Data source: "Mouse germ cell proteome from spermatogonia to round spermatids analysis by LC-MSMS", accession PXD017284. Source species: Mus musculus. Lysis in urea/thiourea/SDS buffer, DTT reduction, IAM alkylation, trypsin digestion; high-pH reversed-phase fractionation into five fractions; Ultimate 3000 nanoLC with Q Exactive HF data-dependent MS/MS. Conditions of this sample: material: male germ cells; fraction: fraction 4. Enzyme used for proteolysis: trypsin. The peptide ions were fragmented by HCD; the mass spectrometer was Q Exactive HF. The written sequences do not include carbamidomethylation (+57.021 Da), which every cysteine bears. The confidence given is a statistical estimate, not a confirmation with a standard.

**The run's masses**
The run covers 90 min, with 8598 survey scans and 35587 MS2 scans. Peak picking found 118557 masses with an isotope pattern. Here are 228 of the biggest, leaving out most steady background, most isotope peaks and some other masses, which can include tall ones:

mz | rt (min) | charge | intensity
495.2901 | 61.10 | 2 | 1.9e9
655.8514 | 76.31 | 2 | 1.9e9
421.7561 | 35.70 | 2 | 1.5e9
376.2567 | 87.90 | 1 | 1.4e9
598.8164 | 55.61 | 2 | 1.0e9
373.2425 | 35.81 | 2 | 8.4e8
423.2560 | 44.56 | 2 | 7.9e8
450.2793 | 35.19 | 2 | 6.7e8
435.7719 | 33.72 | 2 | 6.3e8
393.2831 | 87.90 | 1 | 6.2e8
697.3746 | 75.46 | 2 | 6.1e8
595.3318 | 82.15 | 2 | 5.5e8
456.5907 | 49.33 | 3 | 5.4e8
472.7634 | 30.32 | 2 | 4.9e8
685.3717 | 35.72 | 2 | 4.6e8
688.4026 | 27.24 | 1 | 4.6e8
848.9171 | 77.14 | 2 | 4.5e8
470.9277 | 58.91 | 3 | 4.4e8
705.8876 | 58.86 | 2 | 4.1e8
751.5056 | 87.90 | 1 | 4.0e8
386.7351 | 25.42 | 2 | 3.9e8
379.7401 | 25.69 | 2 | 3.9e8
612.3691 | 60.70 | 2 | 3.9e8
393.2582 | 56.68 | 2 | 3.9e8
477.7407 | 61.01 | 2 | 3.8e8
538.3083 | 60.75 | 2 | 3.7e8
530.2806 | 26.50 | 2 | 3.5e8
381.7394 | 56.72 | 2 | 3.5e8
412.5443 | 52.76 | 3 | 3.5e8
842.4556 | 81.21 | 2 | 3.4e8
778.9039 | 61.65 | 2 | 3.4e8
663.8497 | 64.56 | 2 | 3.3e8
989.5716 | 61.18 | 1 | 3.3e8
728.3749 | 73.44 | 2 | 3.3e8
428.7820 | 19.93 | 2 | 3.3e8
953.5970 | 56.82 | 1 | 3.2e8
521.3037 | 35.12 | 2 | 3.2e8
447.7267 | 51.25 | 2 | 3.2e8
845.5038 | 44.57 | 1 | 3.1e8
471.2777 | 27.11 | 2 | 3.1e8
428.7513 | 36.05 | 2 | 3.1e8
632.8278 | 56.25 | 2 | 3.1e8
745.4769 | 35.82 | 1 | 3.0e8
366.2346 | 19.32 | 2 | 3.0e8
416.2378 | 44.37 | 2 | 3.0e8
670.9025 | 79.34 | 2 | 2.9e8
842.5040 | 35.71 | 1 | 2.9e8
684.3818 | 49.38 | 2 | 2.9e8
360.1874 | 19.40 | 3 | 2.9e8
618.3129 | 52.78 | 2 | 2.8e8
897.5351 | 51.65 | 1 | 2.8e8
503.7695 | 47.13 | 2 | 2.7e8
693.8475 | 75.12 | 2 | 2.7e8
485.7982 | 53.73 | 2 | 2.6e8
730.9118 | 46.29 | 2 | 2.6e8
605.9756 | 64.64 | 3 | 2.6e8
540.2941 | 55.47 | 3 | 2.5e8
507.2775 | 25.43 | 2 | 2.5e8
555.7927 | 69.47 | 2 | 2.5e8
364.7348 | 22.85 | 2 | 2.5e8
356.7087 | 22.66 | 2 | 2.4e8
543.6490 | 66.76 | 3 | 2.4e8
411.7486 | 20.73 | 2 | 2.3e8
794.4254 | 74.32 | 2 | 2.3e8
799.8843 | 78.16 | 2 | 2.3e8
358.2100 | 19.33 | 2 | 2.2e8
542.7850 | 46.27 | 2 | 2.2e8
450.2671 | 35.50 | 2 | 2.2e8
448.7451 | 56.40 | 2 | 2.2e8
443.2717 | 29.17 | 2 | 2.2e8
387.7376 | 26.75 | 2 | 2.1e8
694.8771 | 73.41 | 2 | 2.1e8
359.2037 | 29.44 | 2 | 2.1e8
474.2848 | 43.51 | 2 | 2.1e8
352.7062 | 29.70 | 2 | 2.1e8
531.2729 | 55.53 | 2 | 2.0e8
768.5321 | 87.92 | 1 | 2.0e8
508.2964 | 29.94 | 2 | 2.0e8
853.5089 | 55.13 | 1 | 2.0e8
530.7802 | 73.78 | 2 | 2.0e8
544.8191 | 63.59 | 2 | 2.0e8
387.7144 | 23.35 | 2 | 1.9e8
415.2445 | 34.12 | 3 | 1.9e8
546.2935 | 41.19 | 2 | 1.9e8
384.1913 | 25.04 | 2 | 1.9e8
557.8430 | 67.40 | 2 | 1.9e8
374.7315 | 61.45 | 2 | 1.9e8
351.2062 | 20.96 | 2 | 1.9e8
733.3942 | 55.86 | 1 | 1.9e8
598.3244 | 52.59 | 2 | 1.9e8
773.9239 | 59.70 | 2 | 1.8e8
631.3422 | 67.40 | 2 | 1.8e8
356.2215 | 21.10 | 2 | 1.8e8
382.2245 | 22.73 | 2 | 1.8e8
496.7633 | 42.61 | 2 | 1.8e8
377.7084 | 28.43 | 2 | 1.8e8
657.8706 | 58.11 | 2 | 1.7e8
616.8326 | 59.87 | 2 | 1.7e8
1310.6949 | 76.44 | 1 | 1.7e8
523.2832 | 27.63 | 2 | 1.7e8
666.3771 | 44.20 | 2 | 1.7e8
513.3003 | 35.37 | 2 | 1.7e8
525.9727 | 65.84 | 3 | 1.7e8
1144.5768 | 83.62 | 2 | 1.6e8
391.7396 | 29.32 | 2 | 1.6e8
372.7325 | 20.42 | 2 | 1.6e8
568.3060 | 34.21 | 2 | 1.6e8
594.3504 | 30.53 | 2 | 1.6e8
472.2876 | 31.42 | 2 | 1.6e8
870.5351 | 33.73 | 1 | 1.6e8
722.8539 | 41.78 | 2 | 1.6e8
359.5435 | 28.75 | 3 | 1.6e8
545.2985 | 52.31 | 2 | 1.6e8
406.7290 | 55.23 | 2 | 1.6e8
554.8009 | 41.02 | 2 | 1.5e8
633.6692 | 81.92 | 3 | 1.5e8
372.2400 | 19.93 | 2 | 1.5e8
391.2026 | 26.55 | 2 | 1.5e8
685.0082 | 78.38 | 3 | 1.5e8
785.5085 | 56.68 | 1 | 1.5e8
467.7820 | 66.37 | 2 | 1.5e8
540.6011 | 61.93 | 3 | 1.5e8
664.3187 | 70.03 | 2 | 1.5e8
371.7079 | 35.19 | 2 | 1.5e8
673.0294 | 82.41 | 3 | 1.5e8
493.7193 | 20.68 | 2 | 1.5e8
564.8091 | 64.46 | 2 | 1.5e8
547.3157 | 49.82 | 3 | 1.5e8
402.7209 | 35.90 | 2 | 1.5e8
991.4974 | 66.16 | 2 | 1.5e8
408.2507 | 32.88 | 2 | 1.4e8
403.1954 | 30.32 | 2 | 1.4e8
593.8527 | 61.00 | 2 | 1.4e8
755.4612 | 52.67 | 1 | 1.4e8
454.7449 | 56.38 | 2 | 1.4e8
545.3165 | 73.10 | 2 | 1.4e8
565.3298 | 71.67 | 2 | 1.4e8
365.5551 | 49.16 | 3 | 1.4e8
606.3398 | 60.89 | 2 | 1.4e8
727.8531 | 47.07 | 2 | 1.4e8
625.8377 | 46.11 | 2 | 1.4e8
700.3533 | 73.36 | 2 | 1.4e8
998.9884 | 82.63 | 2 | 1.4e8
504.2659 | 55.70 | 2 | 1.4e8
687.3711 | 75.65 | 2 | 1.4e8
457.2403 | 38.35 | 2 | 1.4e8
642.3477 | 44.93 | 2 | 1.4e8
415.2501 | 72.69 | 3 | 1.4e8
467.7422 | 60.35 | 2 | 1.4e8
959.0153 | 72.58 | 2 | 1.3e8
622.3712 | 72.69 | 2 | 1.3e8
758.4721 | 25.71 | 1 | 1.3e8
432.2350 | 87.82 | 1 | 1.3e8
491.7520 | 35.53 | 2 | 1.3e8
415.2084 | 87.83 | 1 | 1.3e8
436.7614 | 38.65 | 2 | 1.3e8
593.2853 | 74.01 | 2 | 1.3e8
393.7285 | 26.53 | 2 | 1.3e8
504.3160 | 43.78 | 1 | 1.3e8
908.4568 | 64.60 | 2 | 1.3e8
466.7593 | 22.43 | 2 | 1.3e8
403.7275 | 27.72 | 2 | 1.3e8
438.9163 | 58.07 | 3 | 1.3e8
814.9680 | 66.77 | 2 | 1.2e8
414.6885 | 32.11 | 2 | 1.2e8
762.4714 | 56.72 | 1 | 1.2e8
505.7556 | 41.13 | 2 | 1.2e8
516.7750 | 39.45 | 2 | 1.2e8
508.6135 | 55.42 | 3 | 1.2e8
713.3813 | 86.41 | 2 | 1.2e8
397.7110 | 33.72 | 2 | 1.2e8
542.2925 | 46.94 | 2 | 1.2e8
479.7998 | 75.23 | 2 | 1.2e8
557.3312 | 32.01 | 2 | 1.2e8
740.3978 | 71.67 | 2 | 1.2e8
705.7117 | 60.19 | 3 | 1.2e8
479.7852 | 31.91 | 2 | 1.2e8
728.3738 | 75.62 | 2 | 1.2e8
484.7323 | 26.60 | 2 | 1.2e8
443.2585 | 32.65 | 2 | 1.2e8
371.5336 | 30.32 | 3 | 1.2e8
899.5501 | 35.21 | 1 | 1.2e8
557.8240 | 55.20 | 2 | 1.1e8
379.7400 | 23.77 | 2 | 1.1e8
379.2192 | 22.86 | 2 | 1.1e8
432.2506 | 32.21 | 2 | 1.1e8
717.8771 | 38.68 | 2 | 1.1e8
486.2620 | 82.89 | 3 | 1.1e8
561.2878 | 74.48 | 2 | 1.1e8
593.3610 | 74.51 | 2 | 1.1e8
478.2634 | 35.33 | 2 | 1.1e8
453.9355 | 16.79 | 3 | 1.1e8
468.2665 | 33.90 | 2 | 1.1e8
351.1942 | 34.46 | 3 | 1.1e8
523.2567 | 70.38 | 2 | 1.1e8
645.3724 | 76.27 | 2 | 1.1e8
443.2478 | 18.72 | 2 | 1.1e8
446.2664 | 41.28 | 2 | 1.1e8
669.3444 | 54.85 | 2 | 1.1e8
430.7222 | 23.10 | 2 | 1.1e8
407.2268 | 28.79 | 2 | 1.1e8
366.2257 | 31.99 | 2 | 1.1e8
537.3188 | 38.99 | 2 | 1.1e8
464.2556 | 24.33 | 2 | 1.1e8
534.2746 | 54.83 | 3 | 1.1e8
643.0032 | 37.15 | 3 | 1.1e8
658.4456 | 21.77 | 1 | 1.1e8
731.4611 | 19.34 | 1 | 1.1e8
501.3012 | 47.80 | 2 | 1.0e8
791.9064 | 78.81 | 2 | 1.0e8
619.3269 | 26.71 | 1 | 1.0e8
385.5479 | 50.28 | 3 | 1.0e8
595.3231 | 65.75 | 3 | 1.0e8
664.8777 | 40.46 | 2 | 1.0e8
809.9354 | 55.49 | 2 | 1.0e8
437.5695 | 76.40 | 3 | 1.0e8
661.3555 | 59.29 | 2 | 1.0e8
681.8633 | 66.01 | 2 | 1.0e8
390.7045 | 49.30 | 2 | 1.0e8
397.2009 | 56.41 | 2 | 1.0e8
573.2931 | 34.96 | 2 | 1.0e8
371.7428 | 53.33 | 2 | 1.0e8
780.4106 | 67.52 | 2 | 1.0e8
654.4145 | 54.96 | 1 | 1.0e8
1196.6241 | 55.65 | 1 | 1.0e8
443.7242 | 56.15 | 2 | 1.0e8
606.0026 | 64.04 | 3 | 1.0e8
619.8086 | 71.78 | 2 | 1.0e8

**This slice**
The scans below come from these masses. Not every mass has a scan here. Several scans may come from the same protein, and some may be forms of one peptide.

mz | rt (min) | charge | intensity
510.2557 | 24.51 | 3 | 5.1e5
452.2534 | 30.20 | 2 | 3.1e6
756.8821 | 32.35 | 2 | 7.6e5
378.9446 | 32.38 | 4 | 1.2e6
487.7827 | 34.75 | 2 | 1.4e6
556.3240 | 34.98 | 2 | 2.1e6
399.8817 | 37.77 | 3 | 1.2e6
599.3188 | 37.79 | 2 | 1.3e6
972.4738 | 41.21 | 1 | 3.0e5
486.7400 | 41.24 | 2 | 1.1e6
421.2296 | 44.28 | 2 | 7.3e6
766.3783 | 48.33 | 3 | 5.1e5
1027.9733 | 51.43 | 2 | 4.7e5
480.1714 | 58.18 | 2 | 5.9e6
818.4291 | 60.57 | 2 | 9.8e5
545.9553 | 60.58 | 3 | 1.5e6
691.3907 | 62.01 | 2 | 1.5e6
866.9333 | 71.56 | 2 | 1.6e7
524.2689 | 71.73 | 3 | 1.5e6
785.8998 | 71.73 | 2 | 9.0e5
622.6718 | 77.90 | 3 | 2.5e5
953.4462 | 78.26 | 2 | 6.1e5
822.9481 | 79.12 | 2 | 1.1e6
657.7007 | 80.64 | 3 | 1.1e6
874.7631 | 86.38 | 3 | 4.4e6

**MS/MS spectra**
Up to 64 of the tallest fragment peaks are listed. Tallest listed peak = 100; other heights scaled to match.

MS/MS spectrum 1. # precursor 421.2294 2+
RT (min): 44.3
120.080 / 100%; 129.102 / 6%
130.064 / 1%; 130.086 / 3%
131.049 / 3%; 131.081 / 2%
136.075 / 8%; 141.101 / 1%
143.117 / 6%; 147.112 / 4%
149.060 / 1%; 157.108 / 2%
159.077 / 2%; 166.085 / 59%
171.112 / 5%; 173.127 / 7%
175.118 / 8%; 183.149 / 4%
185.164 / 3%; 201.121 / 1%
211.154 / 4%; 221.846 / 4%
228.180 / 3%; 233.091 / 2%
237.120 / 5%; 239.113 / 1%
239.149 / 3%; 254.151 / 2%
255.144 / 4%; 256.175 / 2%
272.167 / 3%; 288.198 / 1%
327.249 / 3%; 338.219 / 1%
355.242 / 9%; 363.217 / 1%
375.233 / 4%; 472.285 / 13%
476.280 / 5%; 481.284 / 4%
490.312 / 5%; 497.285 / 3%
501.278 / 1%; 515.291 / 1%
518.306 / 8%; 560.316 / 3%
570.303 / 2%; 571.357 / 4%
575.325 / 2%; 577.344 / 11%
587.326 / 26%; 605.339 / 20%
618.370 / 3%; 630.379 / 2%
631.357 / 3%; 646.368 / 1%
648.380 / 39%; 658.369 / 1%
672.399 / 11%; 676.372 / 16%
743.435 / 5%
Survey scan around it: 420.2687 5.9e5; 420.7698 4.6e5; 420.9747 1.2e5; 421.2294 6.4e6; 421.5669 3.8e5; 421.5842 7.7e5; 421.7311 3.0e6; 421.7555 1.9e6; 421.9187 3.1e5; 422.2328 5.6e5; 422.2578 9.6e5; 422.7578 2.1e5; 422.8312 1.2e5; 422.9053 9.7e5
Proposed peptide: RVVYSAF
Estimated confidence: 95%
Lower-ranked matches: n/a
What each peak is:
* 120.080 = imm F
* 131.081 = internal SA-CO
* 136.075 = imm Y
* 159.077 = internal SA
* 166.085 = y1
* 228.180 = a2
* 237.120 = y2
* 239.149 = b2-NH3
* 256.175 = b2
* 327.249 = a3
* 338.219 = b3-NH3
* 355.242 = b3
* 490.312 = a4
* 501.278 = b4-NH3
* 518.306 = b4
* 577.344 = a5
* 587.326 = b5-H2O
* 605.339 = b5
* 648.380 = a6
* 658.369 = b6-H2O
* 676.372 = b6

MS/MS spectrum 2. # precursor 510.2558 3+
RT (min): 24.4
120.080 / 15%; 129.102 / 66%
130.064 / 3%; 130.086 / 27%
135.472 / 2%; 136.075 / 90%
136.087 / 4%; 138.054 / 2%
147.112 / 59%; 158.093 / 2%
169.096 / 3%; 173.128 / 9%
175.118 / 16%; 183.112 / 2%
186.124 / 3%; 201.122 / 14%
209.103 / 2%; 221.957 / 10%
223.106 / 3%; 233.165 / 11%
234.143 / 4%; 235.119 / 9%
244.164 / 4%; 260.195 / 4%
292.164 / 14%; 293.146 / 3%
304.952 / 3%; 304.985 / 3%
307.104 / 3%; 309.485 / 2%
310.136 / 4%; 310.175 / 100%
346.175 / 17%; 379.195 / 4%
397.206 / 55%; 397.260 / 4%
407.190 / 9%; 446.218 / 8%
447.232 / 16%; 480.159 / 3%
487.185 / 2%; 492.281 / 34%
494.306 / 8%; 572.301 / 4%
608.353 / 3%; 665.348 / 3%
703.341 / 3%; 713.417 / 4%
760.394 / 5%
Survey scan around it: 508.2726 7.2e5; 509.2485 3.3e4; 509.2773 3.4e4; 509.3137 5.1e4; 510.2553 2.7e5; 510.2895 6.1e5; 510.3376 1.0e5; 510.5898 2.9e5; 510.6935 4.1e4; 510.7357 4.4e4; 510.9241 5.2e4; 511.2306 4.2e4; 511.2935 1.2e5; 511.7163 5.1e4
Proposed peptide: KNVTEMAM(+15.99)NPHIK
Estimated confidence: 95%
Lower-ranked matches: n/a
What each peak is:
* 129.102 = y1-H2O
* 130.086 = y1-NH3
* 147.112 = y1
* 260.195 = y2
* 494.306 = y4
* 572.301 = b5
* 608.353 = y5
* 703.341 = b6

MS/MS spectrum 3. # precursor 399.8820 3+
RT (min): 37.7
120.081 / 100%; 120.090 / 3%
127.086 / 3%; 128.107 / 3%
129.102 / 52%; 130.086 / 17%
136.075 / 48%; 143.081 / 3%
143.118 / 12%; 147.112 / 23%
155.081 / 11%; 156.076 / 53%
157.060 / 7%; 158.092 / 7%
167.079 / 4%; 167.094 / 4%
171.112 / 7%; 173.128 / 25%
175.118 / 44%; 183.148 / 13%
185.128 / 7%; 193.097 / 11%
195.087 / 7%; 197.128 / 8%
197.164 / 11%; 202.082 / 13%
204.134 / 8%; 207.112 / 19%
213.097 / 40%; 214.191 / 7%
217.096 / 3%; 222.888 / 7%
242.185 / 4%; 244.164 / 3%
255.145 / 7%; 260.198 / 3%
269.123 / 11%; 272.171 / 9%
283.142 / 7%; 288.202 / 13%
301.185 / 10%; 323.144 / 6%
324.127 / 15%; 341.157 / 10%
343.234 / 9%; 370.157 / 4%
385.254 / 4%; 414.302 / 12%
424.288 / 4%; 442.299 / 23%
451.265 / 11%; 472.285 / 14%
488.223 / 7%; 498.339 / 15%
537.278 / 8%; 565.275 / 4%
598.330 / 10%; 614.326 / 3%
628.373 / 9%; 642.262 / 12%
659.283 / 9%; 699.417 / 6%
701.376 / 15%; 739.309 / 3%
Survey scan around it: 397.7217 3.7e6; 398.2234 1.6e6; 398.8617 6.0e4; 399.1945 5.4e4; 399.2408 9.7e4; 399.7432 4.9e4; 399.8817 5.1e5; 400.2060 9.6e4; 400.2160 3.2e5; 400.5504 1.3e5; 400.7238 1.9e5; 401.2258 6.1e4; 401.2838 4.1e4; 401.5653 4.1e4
Proposed peptide: KITVPGNFQGH
Estimated confidence: 99%
Lower-ranked matches: n/a
What each peak is:
* 120.081 = imm F
* 156.076 = y1
* 195.087 = y2-H2O
* 213.097 = y2
* 214.191 = a2
* 242.185 = b2
* 269.123 = internal PGN
* 323.144 = y3-H2O
* 324.127 = y3-NH3
* 341.157 = y3
* 343.234 = b3
* 370.157 = y7-NH3++
* 424.288 = b4-H2O
* 442.299 = b4
* 488.223 = y4
* 642.262 = y6-NH3
* 659.283 = y6
* 739.309 = y7-NH3

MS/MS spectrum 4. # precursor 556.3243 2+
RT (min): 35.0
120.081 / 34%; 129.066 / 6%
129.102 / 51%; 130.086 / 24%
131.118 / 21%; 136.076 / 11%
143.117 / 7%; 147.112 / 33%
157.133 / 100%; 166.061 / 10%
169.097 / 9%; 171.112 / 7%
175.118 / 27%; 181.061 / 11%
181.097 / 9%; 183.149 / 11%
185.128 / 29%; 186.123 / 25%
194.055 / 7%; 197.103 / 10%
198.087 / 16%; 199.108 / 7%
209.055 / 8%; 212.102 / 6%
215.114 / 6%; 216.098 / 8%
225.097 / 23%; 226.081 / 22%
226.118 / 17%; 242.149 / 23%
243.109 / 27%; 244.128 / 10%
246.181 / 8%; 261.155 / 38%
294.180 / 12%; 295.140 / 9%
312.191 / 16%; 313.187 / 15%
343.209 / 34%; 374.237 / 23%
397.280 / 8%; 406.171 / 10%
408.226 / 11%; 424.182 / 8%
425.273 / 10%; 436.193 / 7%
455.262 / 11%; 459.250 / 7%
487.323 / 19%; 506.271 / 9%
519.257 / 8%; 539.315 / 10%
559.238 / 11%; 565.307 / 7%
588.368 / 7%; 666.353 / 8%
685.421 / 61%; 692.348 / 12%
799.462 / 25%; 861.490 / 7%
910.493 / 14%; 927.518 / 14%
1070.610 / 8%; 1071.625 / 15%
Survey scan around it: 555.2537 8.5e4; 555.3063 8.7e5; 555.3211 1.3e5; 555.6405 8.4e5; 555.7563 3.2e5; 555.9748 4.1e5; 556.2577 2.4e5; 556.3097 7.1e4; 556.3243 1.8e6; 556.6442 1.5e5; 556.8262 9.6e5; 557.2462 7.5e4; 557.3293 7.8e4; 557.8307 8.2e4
Proposed peptide: AIQNPTLINK
Estimated confidence: 99%
Lower-ranked matches: n/a
What each peak is:
* 129.102 = y1-H2O
* 130.086 = y1-NH3
* 147.112 = y1
* 157.133 = a2
* 171.112 = internal PT-CO
* 181.097 = internal PT-H2O
* 185.128 = b2
* 199.108 = internal PT
* 212.102 = internal NP
* 215.114 = internal QN-CO
* 242.149 = internal IQ
* 243.109 = internal QN
* 244.128 = y2-NH3
* 261.155 = y2
* 294.180 = internal PTL-H2O
* 312.191 = internal PTL
* 313.187 = b3
* 374.237 = y3
* 425.273 = internal PTLI
* 455.262 = y8-H2O++
* 487.323 = y4
* 506.271 = b5-H2O
* 539.315 = internal PTLIN
* 588.368 = y5
* 685.421 = y6
* 799.462 = y7
* 910.493 = y8-NH3
* 927.518 = y8

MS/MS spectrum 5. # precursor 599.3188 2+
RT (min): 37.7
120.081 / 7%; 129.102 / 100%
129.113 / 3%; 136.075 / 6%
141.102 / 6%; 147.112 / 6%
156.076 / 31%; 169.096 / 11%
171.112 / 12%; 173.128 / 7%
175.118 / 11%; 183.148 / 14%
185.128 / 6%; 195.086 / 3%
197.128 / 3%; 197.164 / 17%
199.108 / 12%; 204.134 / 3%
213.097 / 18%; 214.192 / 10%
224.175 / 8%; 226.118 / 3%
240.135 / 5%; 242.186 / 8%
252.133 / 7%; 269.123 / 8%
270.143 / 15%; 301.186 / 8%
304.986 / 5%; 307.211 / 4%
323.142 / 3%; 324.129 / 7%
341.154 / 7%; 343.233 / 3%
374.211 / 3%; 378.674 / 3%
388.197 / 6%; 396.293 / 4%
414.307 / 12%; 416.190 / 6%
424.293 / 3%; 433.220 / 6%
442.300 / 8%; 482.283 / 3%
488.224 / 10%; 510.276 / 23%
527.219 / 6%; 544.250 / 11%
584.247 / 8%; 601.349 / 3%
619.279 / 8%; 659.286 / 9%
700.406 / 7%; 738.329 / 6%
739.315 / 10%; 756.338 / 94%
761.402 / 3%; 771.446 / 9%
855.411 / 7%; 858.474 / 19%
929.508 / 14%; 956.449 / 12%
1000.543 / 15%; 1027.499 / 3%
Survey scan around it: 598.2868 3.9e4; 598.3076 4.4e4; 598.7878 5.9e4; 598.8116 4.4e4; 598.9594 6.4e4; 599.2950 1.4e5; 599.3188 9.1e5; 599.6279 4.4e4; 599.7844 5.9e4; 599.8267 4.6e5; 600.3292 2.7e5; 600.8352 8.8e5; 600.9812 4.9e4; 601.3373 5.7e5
Same neutral mass as scan 3, in a different charge state and at about the same time. The peaks in common include scan 3's b2, b3, b4, y1, y2, y3, y4 and y6.
Proposed peptide: KITVPGNFQGH
Estimated confidence: 99%
Lower-ranked matches: n/a
What each peak is:
* 120.081 = imm F
* 156.076 = y1
* 195.086 = y2-H2O
* 213.097 = y2
* 214.192 = a2
* 224.175 = b2-H2O
* 242.186 = b2
* 269.123 = internal PGN
* 323.142 = y3-H2O
* 324.129 = y3-NH3
* 341.154 = y3
* 343.233 = b3
* 378.674 = y7++
* 414.307 = a4
* 416.190 = internal PGNF
* 424.293 = b4-H2O
* 442.300 = b4
* 488.224 = y4
* 544.250 = internal PGNFQ
* 659.286 = y6
* 739.315 = y7-NH3
* 756.338 = y7
* 855.411 = y8
* 956.449 = y9

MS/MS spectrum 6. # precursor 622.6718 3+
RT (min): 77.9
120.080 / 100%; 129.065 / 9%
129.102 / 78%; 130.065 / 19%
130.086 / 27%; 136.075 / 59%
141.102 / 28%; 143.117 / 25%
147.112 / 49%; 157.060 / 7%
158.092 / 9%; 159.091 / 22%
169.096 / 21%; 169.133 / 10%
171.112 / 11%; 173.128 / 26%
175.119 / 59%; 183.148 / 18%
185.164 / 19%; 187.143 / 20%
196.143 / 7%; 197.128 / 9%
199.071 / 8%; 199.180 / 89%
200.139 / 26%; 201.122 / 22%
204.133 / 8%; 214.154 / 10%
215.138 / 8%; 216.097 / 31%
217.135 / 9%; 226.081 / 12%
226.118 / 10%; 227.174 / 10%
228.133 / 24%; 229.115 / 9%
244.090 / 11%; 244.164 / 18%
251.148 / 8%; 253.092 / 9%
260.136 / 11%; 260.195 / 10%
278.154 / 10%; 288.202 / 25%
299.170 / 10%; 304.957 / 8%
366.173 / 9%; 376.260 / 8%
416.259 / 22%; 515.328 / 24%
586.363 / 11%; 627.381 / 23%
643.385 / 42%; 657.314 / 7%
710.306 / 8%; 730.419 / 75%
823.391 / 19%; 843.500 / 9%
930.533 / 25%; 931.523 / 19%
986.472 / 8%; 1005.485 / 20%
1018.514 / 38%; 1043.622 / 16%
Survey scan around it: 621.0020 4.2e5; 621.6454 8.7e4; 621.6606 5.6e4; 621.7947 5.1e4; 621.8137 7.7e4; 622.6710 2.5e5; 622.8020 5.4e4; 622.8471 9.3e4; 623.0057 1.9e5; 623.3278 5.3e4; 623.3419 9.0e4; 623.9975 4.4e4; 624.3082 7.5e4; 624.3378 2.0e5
Proposed peptide: NETLDHLISLSGAVQLR
Estimated confidence: 99%
Lower-ranked matches: n/a
What each peak is:
* 158.092 = y1-NH3
* 175.119 = y1
* 216.097 = a2
* 226.081 = b2-H2O
* 228.133 = internal GAV
* 244.090 = b2
* 288.202 = y2
* 299.170 = internal AVQ
* 366.173 = internal LDH
* 416.259 = y3
* 515.328 = y4
* 586.363 = y5
* 643.385 = y6
* 710.306 = b6
* 730.419 = y7
* 823.391 = b7
* 843.500 = y8
* 930.533 = y9
* 1005.485 = b9-H2O
* 1043.622 = y10

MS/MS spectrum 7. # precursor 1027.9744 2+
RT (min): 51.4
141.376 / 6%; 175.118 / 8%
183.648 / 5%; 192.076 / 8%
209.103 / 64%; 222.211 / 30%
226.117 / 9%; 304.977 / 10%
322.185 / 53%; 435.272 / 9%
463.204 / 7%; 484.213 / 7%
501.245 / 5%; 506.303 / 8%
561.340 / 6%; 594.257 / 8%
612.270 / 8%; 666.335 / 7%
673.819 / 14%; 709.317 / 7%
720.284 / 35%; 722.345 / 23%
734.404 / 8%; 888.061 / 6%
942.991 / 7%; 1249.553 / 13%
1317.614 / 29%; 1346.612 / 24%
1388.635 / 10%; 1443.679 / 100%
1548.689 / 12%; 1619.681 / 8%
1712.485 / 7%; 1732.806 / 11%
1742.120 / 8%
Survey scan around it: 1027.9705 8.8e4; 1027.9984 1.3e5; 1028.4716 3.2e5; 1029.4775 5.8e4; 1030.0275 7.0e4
Proposed peptide: AGGGSGPQPPPGLVYPCGACR
Estimated confidence: 90%
Lower-ranked matches: n/a
What each peak is:
* 175.118 = y1
* 226.117 = internal PQ
* 463.204 = y4
* 484.213 = b7
* 561.340 = internal PPPGLV
* 594.257 = b8-H2O
* 612.270 = b8
* 673.819 = y12++
* 709.317 = b9
* 720.284 = y6
* 722.345 = y13++
* 1346.612 = y12
* 1443.679 = y13

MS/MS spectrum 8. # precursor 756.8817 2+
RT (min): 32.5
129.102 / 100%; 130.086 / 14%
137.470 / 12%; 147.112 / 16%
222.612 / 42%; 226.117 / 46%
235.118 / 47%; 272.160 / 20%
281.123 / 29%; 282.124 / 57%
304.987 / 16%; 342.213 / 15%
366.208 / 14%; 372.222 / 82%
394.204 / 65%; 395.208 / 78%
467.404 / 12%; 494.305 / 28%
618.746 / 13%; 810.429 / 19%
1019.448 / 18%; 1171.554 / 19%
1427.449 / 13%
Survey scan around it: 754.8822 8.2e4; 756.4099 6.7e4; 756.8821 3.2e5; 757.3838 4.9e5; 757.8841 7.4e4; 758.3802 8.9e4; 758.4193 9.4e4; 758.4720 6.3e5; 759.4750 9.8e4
Proposed peptide: KNVTEMAMNPHIK
Estimated confidence: 90%
Lower-ranked matches: n/a
What each peak is:
* 129.102 = y1-H2O
* 130.086 = y1-NH3
* 147.112 = y1
* 226.117 = b2-NH3
* 342.213 = b3
* 494.305 = y4
* 810.429 = y7
* 1019.448 = b9
* 1171.554 = y10

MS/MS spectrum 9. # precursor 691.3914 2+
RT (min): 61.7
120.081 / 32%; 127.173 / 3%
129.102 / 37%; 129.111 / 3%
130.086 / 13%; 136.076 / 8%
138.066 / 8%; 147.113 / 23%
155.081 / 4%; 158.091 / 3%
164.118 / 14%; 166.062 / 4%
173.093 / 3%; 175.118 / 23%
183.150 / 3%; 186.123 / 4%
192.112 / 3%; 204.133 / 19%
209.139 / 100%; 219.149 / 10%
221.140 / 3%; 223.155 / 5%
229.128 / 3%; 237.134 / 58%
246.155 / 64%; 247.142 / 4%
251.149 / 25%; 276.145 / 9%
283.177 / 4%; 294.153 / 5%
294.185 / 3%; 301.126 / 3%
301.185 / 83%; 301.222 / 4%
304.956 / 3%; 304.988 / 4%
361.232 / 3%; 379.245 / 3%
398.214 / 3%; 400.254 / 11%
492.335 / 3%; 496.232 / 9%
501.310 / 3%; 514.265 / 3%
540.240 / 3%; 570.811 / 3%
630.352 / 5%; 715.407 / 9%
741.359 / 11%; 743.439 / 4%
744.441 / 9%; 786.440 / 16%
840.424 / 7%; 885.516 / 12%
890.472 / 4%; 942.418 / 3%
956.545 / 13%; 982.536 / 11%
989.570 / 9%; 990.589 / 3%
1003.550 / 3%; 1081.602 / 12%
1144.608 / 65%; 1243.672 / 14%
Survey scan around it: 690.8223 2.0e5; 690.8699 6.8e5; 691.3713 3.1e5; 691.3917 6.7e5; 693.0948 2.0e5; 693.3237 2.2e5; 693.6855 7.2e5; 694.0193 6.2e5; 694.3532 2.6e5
Proposed peptide: KIHLFDIDVPGK
Estimated confidence: 99%
Lower-ranked matches: n/a
What each peak is:
* 120.081 = imm F
* 129.102 = y1-H2O
* 130.086 = y1-NH3
* 147.113 = y1
* 186.123 = y2-H2O
* 204.133 = y2
* 283.177 = y3-H2O
* 301.185 = y3
* 361.232 = b3-H2O
* 379.245 = b3
* 400.254 = y4
* 492.335 = b4
* 570.811 = y10++
* 890.472 = y8
* 982.536 = b8
* 1003.550 = y9
* 1081.602 = b9
Further peaks fit a co-eluting peptide: HVGMAVAGLLADAR, 2+, precursor 690.87. Ions: y1 175.118, b2 237.134, y2 246.155, b5 496.232, y7 715.407, y9 885.516, y12 1144.608

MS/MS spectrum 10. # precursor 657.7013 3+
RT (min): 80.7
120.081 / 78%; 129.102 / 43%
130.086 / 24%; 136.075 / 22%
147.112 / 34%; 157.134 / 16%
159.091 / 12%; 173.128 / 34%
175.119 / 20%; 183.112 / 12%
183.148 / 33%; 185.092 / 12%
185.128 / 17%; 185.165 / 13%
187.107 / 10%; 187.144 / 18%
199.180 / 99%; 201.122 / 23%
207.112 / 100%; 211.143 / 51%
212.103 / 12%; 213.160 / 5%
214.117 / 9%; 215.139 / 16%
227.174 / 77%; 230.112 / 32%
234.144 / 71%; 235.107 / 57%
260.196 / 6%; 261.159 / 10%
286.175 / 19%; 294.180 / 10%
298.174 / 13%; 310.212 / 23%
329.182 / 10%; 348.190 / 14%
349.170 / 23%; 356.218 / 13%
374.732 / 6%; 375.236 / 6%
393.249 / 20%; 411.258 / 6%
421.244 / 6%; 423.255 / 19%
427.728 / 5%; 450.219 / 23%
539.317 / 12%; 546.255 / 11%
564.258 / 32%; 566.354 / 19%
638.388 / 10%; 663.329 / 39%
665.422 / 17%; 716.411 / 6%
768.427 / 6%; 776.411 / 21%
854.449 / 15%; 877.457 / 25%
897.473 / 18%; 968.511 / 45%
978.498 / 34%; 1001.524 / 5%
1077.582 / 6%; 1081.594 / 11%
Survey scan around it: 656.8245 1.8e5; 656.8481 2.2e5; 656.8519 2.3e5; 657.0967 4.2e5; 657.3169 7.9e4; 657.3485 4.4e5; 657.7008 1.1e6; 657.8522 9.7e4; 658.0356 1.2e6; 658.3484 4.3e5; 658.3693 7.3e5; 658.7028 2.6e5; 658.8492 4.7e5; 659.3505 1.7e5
Proposed peptide: no confident match

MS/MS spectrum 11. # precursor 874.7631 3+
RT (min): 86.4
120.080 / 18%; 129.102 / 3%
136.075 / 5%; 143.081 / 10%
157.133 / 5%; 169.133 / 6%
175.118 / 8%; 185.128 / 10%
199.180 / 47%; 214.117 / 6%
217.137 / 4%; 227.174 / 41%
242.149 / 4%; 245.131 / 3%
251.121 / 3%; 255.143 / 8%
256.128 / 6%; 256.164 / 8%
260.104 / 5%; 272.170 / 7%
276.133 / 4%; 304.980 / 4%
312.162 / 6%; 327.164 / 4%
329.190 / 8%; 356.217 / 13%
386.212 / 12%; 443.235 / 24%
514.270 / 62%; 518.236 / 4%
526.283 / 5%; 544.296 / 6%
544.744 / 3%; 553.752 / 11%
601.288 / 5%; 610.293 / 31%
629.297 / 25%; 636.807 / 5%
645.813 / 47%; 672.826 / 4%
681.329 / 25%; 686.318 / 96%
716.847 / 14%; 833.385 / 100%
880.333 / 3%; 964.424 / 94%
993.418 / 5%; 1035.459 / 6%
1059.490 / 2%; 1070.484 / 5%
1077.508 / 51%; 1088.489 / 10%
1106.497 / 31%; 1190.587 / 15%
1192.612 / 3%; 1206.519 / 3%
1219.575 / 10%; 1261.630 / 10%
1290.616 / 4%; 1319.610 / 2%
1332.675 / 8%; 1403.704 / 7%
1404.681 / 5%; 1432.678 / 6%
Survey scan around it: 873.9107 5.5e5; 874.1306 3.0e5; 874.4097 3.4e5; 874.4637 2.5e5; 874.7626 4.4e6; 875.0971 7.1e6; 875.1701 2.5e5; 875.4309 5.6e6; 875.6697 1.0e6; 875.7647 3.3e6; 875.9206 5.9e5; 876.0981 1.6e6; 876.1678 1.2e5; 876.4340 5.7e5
Proposed peptide: LIESTSTMDGAIAAALLMFGDAGGGPR
Estimated confidence: 99%
Lower-ranked matches: n/a
What each peak is:
* 120.080 = imm F
* 143.081 = internal AA
* 157.133 = internal AI-CO
* 175.118 = y1
* 185.128 = internal AI
* 199.180 = a2
* 214.117 = internal AAA
* 217.137 = internal LM-CO
* 227.174 = b2
* 242.149 = internal GAI
* 245.131 = internal LM
* 255.143 = y2-NH3
* 256.164 = internal AIA
* 272.170 = y2
* 312.162 = y3-NH3
* 329.190 = y3
* 356.217 = b3
* 386.212 = y4
* 443.235 = y5
* 514.270 = y6
* 526.283 = b5-H2O
* 544.296 = b5
* 629.297 = y7
* 686.318 = y8
* 833.385 = y9
* 964.424 = y10
* 1035.459 = b10
* 1059.490 = y11-H2O
* 1077.508 = y11
* 1088.489 = b11-H2O
* 1106.497 = b11
* 1190.587 = y12
* 1219.575 = b12
* 1261.630 = y13
* 1290.616 = b13
* 1332.675 = y14
* 1403.704 = y15
* 1432.678 = b15

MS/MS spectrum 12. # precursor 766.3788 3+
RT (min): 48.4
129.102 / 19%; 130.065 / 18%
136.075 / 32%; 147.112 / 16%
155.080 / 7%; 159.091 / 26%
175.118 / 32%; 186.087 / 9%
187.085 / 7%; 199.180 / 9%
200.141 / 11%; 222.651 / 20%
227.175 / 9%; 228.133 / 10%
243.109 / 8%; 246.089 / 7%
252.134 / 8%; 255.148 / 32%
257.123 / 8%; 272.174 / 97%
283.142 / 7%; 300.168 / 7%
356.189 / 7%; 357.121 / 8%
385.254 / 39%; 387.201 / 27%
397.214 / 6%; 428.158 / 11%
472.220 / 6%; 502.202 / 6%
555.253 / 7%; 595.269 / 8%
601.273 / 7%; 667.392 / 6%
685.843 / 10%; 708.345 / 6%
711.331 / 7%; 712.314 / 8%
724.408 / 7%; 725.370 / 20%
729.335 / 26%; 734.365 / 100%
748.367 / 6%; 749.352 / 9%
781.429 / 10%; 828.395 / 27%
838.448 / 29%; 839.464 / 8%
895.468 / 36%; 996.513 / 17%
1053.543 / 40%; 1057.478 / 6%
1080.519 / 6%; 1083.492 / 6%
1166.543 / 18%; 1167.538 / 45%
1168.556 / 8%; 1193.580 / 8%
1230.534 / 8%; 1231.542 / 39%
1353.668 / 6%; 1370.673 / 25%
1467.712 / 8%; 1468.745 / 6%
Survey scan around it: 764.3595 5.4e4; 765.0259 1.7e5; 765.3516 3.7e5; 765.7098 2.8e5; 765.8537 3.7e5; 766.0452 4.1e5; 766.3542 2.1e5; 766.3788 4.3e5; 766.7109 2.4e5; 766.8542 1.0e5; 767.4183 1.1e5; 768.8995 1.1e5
Proposed peptide: VQGGMAGQVPPGYGTGGGGGPQPLR as its M+2 isotope
Estimated confidence: 99%
Lower-ranked matches: n/a
What each peak is:
* 136.075 = imm Y
* 155.080 = internal PG
* 175.118 = y1
* 186.087 = internal QG
* 200.141 = a2
* 228.133 = b2
* 243.109 = internal QGG
* 246.089 = internal GGM
* 252.134 = internal PPG
* 257.123 = internal AGQ
* 356.189 = internal AGQV
* 385.254 = y3
* 472.220 = internal PPGYG
* 601.273 = b7
* 667.392 = y6
* 685.843 = y15++
* 711.331 = b8-H2O
* 712.314 = b8-NH3
* 724.408 = y7
* 725.370 = y16-H2O++
* 729.335 = b8
* 734.365 = y16++
* 781.429 = y8
* 828.395 = b9
* 838.448 = y9
* 895.468 = y10
* 996.513 = y11
* 1053.543 = y12
* 1370.673 = y15
* 1467.712 = y16

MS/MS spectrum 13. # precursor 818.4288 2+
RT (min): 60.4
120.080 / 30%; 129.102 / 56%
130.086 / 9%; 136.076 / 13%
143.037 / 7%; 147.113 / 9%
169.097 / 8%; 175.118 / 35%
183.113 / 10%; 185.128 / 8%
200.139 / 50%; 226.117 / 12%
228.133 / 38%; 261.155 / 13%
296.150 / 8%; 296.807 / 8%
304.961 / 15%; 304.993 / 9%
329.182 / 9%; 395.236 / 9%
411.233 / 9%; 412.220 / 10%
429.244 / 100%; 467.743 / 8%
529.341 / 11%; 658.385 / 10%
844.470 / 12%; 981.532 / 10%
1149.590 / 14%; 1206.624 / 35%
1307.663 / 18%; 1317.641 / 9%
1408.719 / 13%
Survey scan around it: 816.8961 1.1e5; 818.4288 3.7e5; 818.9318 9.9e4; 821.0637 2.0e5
Proposed peptide: NLTTGPAHWELLQR
Estimated confidence: 99%
Lower-ranked matches: n/a
What each peak is:
* 169.097 = internal PA
* 175.118 = y1
* 200.139 = a2
* 226.117 = internal GPA
* 228.133 = b2
* 329.182 = b3
* 412.220 = b4-H2O
* 529.341 = y4
* 658.385 = y5
* 844.470 = y6
* 981.532 = y7
* 1149.590 = y9
* 1206.624 = y10
* 1307.663 = y11
* 1408.719 = y12

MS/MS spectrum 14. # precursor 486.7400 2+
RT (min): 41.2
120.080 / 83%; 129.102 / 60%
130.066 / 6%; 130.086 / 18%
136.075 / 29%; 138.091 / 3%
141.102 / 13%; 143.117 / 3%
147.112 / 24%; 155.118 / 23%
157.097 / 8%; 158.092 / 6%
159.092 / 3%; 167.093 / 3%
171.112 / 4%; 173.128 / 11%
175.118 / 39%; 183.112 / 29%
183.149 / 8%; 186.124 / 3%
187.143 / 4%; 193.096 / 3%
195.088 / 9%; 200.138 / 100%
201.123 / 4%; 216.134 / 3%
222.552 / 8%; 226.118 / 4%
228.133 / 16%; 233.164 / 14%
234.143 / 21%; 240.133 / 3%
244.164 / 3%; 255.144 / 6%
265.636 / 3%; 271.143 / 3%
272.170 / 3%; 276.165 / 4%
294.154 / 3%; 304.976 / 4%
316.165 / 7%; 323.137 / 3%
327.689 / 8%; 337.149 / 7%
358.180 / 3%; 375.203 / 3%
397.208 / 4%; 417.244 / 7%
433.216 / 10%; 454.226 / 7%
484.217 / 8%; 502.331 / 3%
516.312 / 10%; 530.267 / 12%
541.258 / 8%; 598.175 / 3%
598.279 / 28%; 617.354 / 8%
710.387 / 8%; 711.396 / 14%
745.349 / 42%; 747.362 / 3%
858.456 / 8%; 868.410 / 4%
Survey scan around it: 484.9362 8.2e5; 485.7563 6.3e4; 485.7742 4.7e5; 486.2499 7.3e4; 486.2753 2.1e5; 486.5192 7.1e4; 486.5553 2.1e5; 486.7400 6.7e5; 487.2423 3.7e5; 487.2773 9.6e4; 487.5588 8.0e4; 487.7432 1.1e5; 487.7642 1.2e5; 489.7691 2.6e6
Proposed peptide: NLFGSGYSK
Estimated confidence: 99%
Lower-ranked matches: n/a
What each peak is:
* 120.080 = imm F
* 129.102 = y1-H2O
* 130.086 = y1-NH3
* 136.075 = imm Y
* 147.112 = y1
* 200.138 = a2
* 216.134 = y2-H2O
* 228.133 = b2
* 234.143 = y2
* 358.180 = b3-NH3
* 375.203 = b3
* 397.208 = y3
* 454.226 = y4
* 541.258 = y5
* 598.279 = y6
* 745.349 = y7

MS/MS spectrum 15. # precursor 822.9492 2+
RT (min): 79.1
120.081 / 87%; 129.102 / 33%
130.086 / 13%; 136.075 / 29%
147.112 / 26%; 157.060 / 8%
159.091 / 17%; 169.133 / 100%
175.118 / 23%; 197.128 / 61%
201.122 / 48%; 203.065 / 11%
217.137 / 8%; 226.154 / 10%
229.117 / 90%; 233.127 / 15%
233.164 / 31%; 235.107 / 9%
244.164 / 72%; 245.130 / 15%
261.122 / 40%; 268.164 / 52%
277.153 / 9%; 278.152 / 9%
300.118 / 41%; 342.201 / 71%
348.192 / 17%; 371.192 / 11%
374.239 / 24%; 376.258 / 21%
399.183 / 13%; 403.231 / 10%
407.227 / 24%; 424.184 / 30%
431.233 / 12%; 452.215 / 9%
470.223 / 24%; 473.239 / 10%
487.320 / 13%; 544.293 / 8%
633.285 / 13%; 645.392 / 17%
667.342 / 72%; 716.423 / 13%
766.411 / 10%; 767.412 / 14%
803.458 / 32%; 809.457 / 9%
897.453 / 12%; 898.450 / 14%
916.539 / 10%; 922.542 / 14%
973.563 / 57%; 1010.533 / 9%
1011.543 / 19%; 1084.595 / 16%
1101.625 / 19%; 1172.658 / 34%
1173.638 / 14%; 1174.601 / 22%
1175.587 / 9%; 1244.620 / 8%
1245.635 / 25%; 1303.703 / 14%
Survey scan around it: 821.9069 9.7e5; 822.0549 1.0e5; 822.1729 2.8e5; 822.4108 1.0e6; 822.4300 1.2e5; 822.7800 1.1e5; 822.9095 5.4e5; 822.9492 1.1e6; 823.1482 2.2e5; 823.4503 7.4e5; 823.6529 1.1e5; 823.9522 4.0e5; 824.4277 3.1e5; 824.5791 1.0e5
Proposed peptide: DLLMAQGLSASALGGLK
Estimated confidence: 99%
Lower-ranked matches: n/a
What each peak is:
* 129.102 = y1-H2O
* 130.086 = y1-NH3
* 147.112 = y1
* 201.122 = a2
* 229.117 = b2
* 342.201 = b3
* 374.239 = y4
* 473.239 = b4
* 487.320 = y5
* 645.392 = y7
* 716.423 = y8
* 803.458 = y9
* 916.539 = y10
* 973.563 = y11
* 1084.595 = y12-NH3
* 1101.625 = y12
* 1172.658 = y13
* 1303.703 = y14

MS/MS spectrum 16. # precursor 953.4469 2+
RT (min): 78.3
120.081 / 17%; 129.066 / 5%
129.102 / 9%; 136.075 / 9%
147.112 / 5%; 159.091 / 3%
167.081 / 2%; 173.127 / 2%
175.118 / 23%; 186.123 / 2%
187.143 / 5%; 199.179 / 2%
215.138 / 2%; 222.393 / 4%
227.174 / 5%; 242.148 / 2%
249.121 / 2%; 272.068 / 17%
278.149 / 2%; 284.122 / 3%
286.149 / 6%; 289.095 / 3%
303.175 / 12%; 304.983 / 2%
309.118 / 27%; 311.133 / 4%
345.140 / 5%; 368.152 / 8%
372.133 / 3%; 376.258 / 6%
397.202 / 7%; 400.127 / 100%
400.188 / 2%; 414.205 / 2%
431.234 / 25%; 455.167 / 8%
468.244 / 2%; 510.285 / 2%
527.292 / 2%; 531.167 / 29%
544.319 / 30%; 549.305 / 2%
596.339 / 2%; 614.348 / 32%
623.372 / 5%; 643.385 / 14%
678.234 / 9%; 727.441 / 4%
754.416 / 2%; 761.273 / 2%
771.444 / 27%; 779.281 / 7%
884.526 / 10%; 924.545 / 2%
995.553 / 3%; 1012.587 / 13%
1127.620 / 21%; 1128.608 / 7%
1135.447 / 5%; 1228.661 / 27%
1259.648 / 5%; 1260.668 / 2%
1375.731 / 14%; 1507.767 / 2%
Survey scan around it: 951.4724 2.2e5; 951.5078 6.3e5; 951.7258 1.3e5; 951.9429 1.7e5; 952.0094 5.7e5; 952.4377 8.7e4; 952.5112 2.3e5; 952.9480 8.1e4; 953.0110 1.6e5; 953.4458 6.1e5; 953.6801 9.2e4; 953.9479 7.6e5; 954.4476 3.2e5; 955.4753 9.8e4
Proposed peptide: (-17.03)-QCQMFTDQIQVLQQR
Estimated confidence: 99%
Lower-ranked matches: n/a
What each peak is:
* 120.081 = imm F
* 175.118 = y1
* 242.148 = internal QI
* 249.121 = internal FT
* 272.068 = b2
* 286.149 = y2-NH3
* 289.095 = internal CQ
* 303.175 = y2
* 345.140 = internal TDQ
* 372.133 = a3
* 400.127 = b3
* 414.205 = y3-NH3
* 431.234 = y3
* 527.292 = y4-NH3
* 531.167 = b4
* 544.319 = y4
* 643.385 = y5
* 678.234 = b5
* 754.416 = y6-NH3
* 761.273 = b6-H2O
* 771.444 = y6
* 779.281 = b6
* 884.526 = y7
* 995.553 = y8-NH3
* 1012.587 = y8
* 1127.620 = y9
* 1135.447 = b9
* 1228.661 = y10
* 1375.731 = y11

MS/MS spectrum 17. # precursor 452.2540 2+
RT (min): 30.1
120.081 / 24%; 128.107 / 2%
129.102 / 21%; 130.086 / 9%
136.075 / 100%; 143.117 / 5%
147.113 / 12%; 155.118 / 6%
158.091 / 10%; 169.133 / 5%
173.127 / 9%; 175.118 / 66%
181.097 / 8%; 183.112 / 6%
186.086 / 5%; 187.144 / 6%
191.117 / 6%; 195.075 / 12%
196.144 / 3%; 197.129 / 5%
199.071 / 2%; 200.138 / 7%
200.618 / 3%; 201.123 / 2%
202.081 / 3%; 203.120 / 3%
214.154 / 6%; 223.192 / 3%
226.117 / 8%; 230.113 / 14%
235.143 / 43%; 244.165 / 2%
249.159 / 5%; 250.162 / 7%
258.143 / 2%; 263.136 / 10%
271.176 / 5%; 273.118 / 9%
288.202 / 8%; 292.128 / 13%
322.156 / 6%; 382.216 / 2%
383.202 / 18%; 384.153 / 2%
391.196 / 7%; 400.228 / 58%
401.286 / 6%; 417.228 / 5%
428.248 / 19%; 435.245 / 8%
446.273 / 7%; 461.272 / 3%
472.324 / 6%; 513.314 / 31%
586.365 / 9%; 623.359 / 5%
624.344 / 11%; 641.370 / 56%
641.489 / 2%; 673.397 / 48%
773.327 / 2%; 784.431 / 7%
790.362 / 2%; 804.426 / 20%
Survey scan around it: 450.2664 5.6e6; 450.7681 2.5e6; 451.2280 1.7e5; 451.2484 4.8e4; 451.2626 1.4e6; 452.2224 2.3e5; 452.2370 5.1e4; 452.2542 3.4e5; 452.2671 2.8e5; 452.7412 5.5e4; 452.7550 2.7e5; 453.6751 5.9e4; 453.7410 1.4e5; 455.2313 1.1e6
Proposed peptide: VYQIPQR
Estimated confidence: 99%
Lower-ranked matches: n/a
What each peak is:
* 136.075 = imm Y
* 158.091 = y1-NH3
* 175.118 = y1
* 226.117 = internal PQ
* 235.143 = a2
* 263.136 = b2
* 292.128 = internal YQ
* 382.216 = y3-H2O
* 383.202 = y3-NH3
* 391.196 = b3
* 400.228 = y3
* 513.314 = y4
* 624.344 = y5-NH3
* 641.370 = y5
* 804.426 = y6

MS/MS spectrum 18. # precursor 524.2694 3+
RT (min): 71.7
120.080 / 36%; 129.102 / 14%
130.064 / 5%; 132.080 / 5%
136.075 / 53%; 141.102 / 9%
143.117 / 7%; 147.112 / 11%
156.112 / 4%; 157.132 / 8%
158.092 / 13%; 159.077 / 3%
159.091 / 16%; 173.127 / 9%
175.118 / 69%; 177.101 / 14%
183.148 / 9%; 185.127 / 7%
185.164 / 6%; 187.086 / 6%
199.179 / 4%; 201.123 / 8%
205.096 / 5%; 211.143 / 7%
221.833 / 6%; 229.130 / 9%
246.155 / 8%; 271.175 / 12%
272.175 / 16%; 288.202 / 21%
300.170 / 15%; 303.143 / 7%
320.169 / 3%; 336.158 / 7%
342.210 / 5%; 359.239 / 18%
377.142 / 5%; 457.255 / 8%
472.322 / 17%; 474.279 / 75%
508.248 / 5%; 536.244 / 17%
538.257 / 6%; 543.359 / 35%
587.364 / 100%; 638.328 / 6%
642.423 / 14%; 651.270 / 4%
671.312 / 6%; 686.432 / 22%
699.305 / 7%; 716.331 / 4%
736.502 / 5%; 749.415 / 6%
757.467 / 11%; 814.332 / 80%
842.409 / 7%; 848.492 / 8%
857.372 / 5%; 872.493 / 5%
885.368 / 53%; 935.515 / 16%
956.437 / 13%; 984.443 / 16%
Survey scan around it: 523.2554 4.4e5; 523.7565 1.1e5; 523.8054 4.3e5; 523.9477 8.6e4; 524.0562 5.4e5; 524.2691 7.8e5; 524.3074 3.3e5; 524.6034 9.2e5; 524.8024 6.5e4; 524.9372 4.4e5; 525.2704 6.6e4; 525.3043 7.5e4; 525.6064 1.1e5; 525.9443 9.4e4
Proposed peptide: YRDTYDAVLWLR
Estimated confidence: 99%
Lower-ranked matches: n/a
What each peak is:
* 136.075 = imm Y
* 158.092 = y1-NH3
* 159.091 = imm W
* 175.118 = y1
* 229.130 = y3-NH3++
* 271.175 = y2-NH3
* 272.175 = internal LW-CO
* 288.202 = y2
* 300.170 = internal LW
* 303.143 = b2-NH3
* 320.169 = b2
* 457.255 = y3-NH3
* 474.279 = y3
* 508.248 = a4
* 536.244 = b4
* 587.364 = y4
* 671.312 = a5
* 686.432 = y5
* 699.305 = b5
* 757.467 = y6
* 814.332 = b6
* 857.372 = a7
* 872.493 = y7
* 885.368 = b7
* 956.437 = a8
* 984.443 = b8

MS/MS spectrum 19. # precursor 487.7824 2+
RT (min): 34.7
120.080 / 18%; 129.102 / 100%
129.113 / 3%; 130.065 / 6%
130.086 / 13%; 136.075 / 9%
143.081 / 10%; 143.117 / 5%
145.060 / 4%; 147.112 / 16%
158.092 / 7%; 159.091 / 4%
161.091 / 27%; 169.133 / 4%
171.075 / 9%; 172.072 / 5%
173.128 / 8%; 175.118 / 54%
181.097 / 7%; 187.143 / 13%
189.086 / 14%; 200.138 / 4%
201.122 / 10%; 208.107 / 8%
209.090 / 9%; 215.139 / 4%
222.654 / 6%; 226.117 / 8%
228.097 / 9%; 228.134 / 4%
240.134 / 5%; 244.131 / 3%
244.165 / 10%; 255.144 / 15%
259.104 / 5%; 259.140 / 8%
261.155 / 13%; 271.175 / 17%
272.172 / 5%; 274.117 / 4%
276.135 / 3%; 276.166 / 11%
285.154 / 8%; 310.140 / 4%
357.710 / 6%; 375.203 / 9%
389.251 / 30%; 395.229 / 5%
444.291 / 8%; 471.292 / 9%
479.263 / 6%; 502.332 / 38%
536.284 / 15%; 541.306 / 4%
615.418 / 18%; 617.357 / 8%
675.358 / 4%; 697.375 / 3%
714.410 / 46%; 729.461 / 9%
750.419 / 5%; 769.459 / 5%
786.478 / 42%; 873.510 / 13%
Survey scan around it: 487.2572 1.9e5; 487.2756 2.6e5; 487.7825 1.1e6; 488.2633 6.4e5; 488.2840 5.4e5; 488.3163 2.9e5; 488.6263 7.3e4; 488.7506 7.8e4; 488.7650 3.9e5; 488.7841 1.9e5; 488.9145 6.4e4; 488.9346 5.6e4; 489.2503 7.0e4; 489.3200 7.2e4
Proposed peptide: TSGNLIITR
Estimated confidence: 99%
Lower-ranked matches: n/a
What each peak is:
* 129.113 = imm R
* 158.092 = y1-NH3
* 161.091 = a2
* 171.075 = b2-H2O
* 175.118 = y1
* 189.086 = b2
* 228.097 = b3-H2O
* 259.104 = internal SGN
* 259.140 = y2-NH3
* 276.166 = y2
* 285.154 = internal GNL
* 389.251 = y3
* 502.332 = y4
* 615.418 = y5
* 729.461 = y6
* 769.459 = y7-NH3
* 786.478 = y7
* 873.510 = y8

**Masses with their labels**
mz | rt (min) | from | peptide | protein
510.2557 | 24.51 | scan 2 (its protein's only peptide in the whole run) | KNVTEMAM(+15.99)NPHIK | Ddx50 (rests on one peptide)
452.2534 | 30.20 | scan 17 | VYQIPQR | Kif1c
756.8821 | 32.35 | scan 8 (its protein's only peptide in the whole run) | KNVTEMAMNPHIK | Ddx50 (rests on one peptide)
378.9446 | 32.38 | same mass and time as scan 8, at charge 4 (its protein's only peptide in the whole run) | KNVTEMAMNPHIK | Ddx50 (rests on one peptide)
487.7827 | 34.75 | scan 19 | TSGNLIITR | Smc5
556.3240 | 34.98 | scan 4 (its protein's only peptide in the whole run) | AIQNPTLINK | Sp2 (rests on one peptide)
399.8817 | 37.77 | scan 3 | KITVPGNFQGH | Ssrp1
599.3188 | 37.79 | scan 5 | KITVPGNFQGH | Ssrp1
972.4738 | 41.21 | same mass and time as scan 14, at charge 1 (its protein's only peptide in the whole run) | NLFGSGYSK | Kif1b (rests on one peptide)
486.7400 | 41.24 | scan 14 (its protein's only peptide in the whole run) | NLFGSGYSK | Kif1b (rests on one peptide)
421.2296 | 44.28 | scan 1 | RVVYSAF | Eftud2
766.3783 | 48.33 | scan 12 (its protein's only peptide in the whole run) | VQGGMAGQVPPGYGTGGGGGPQPLR as its M+2 isotope | Pygo2 (rests on one peptide)
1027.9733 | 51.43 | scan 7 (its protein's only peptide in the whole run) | AGGGSGPQPPPGLVYPCGACR | Pygo2 (rests on one peptide)
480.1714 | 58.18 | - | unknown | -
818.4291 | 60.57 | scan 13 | NLTTGPAHWELLQR | Nit2
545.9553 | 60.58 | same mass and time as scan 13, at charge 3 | NLTTGPAHWELLQR | Nit2
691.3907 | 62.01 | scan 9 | KIHLFDIDVPGK | Nit2
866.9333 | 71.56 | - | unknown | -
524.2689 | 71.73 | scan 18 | YRDTYDAVLWLR | Smc5
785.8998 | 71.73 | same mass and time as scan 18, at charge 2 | YRDTYDAVLWLR | Smc5
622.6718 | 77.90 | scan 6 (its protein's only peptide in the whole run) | NETLDHLISLSGAVQLR | Fbxw2 (rests on one peptide)
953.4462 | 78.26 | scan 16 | (-17.03)-QCQMFTDQIQVLQQR | Morc3
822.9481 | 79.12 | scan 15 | DLLMAQGLSASALGGLK | Kif1c
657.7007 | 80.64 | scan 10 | unknown | -
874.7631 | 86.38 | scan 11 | LIESTSTMDGAIAAALLMFGDAGGGPR | Smarcad1

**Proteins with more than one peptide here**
- Scans 7 and 12: 2 peptides of Pygopus 2 (Pygo2, Q80V76). These scans cover residues 106-130 and 313-333 of its 405 residues.
- Scans 9 and 13: 2 peptides of Omega-amidase NIT2 (Nit2, Q9JHW2). These scans cover residues 112-123 and 180-193 of its 276 residues.
- Scans 15 and 17: 2 peptides of Kinesin-like protein KIF1C (Kif1c, O35071). These scans cover residues 375-391 and 725-731 of its 1100 residues.
- Scans 18 and 19: 2 peptides of Structural maintenance of chromosomes protein 5 (Smc5, Q8CG46). These scans cover residues 130-138 and 460-471 of its 1101 residues.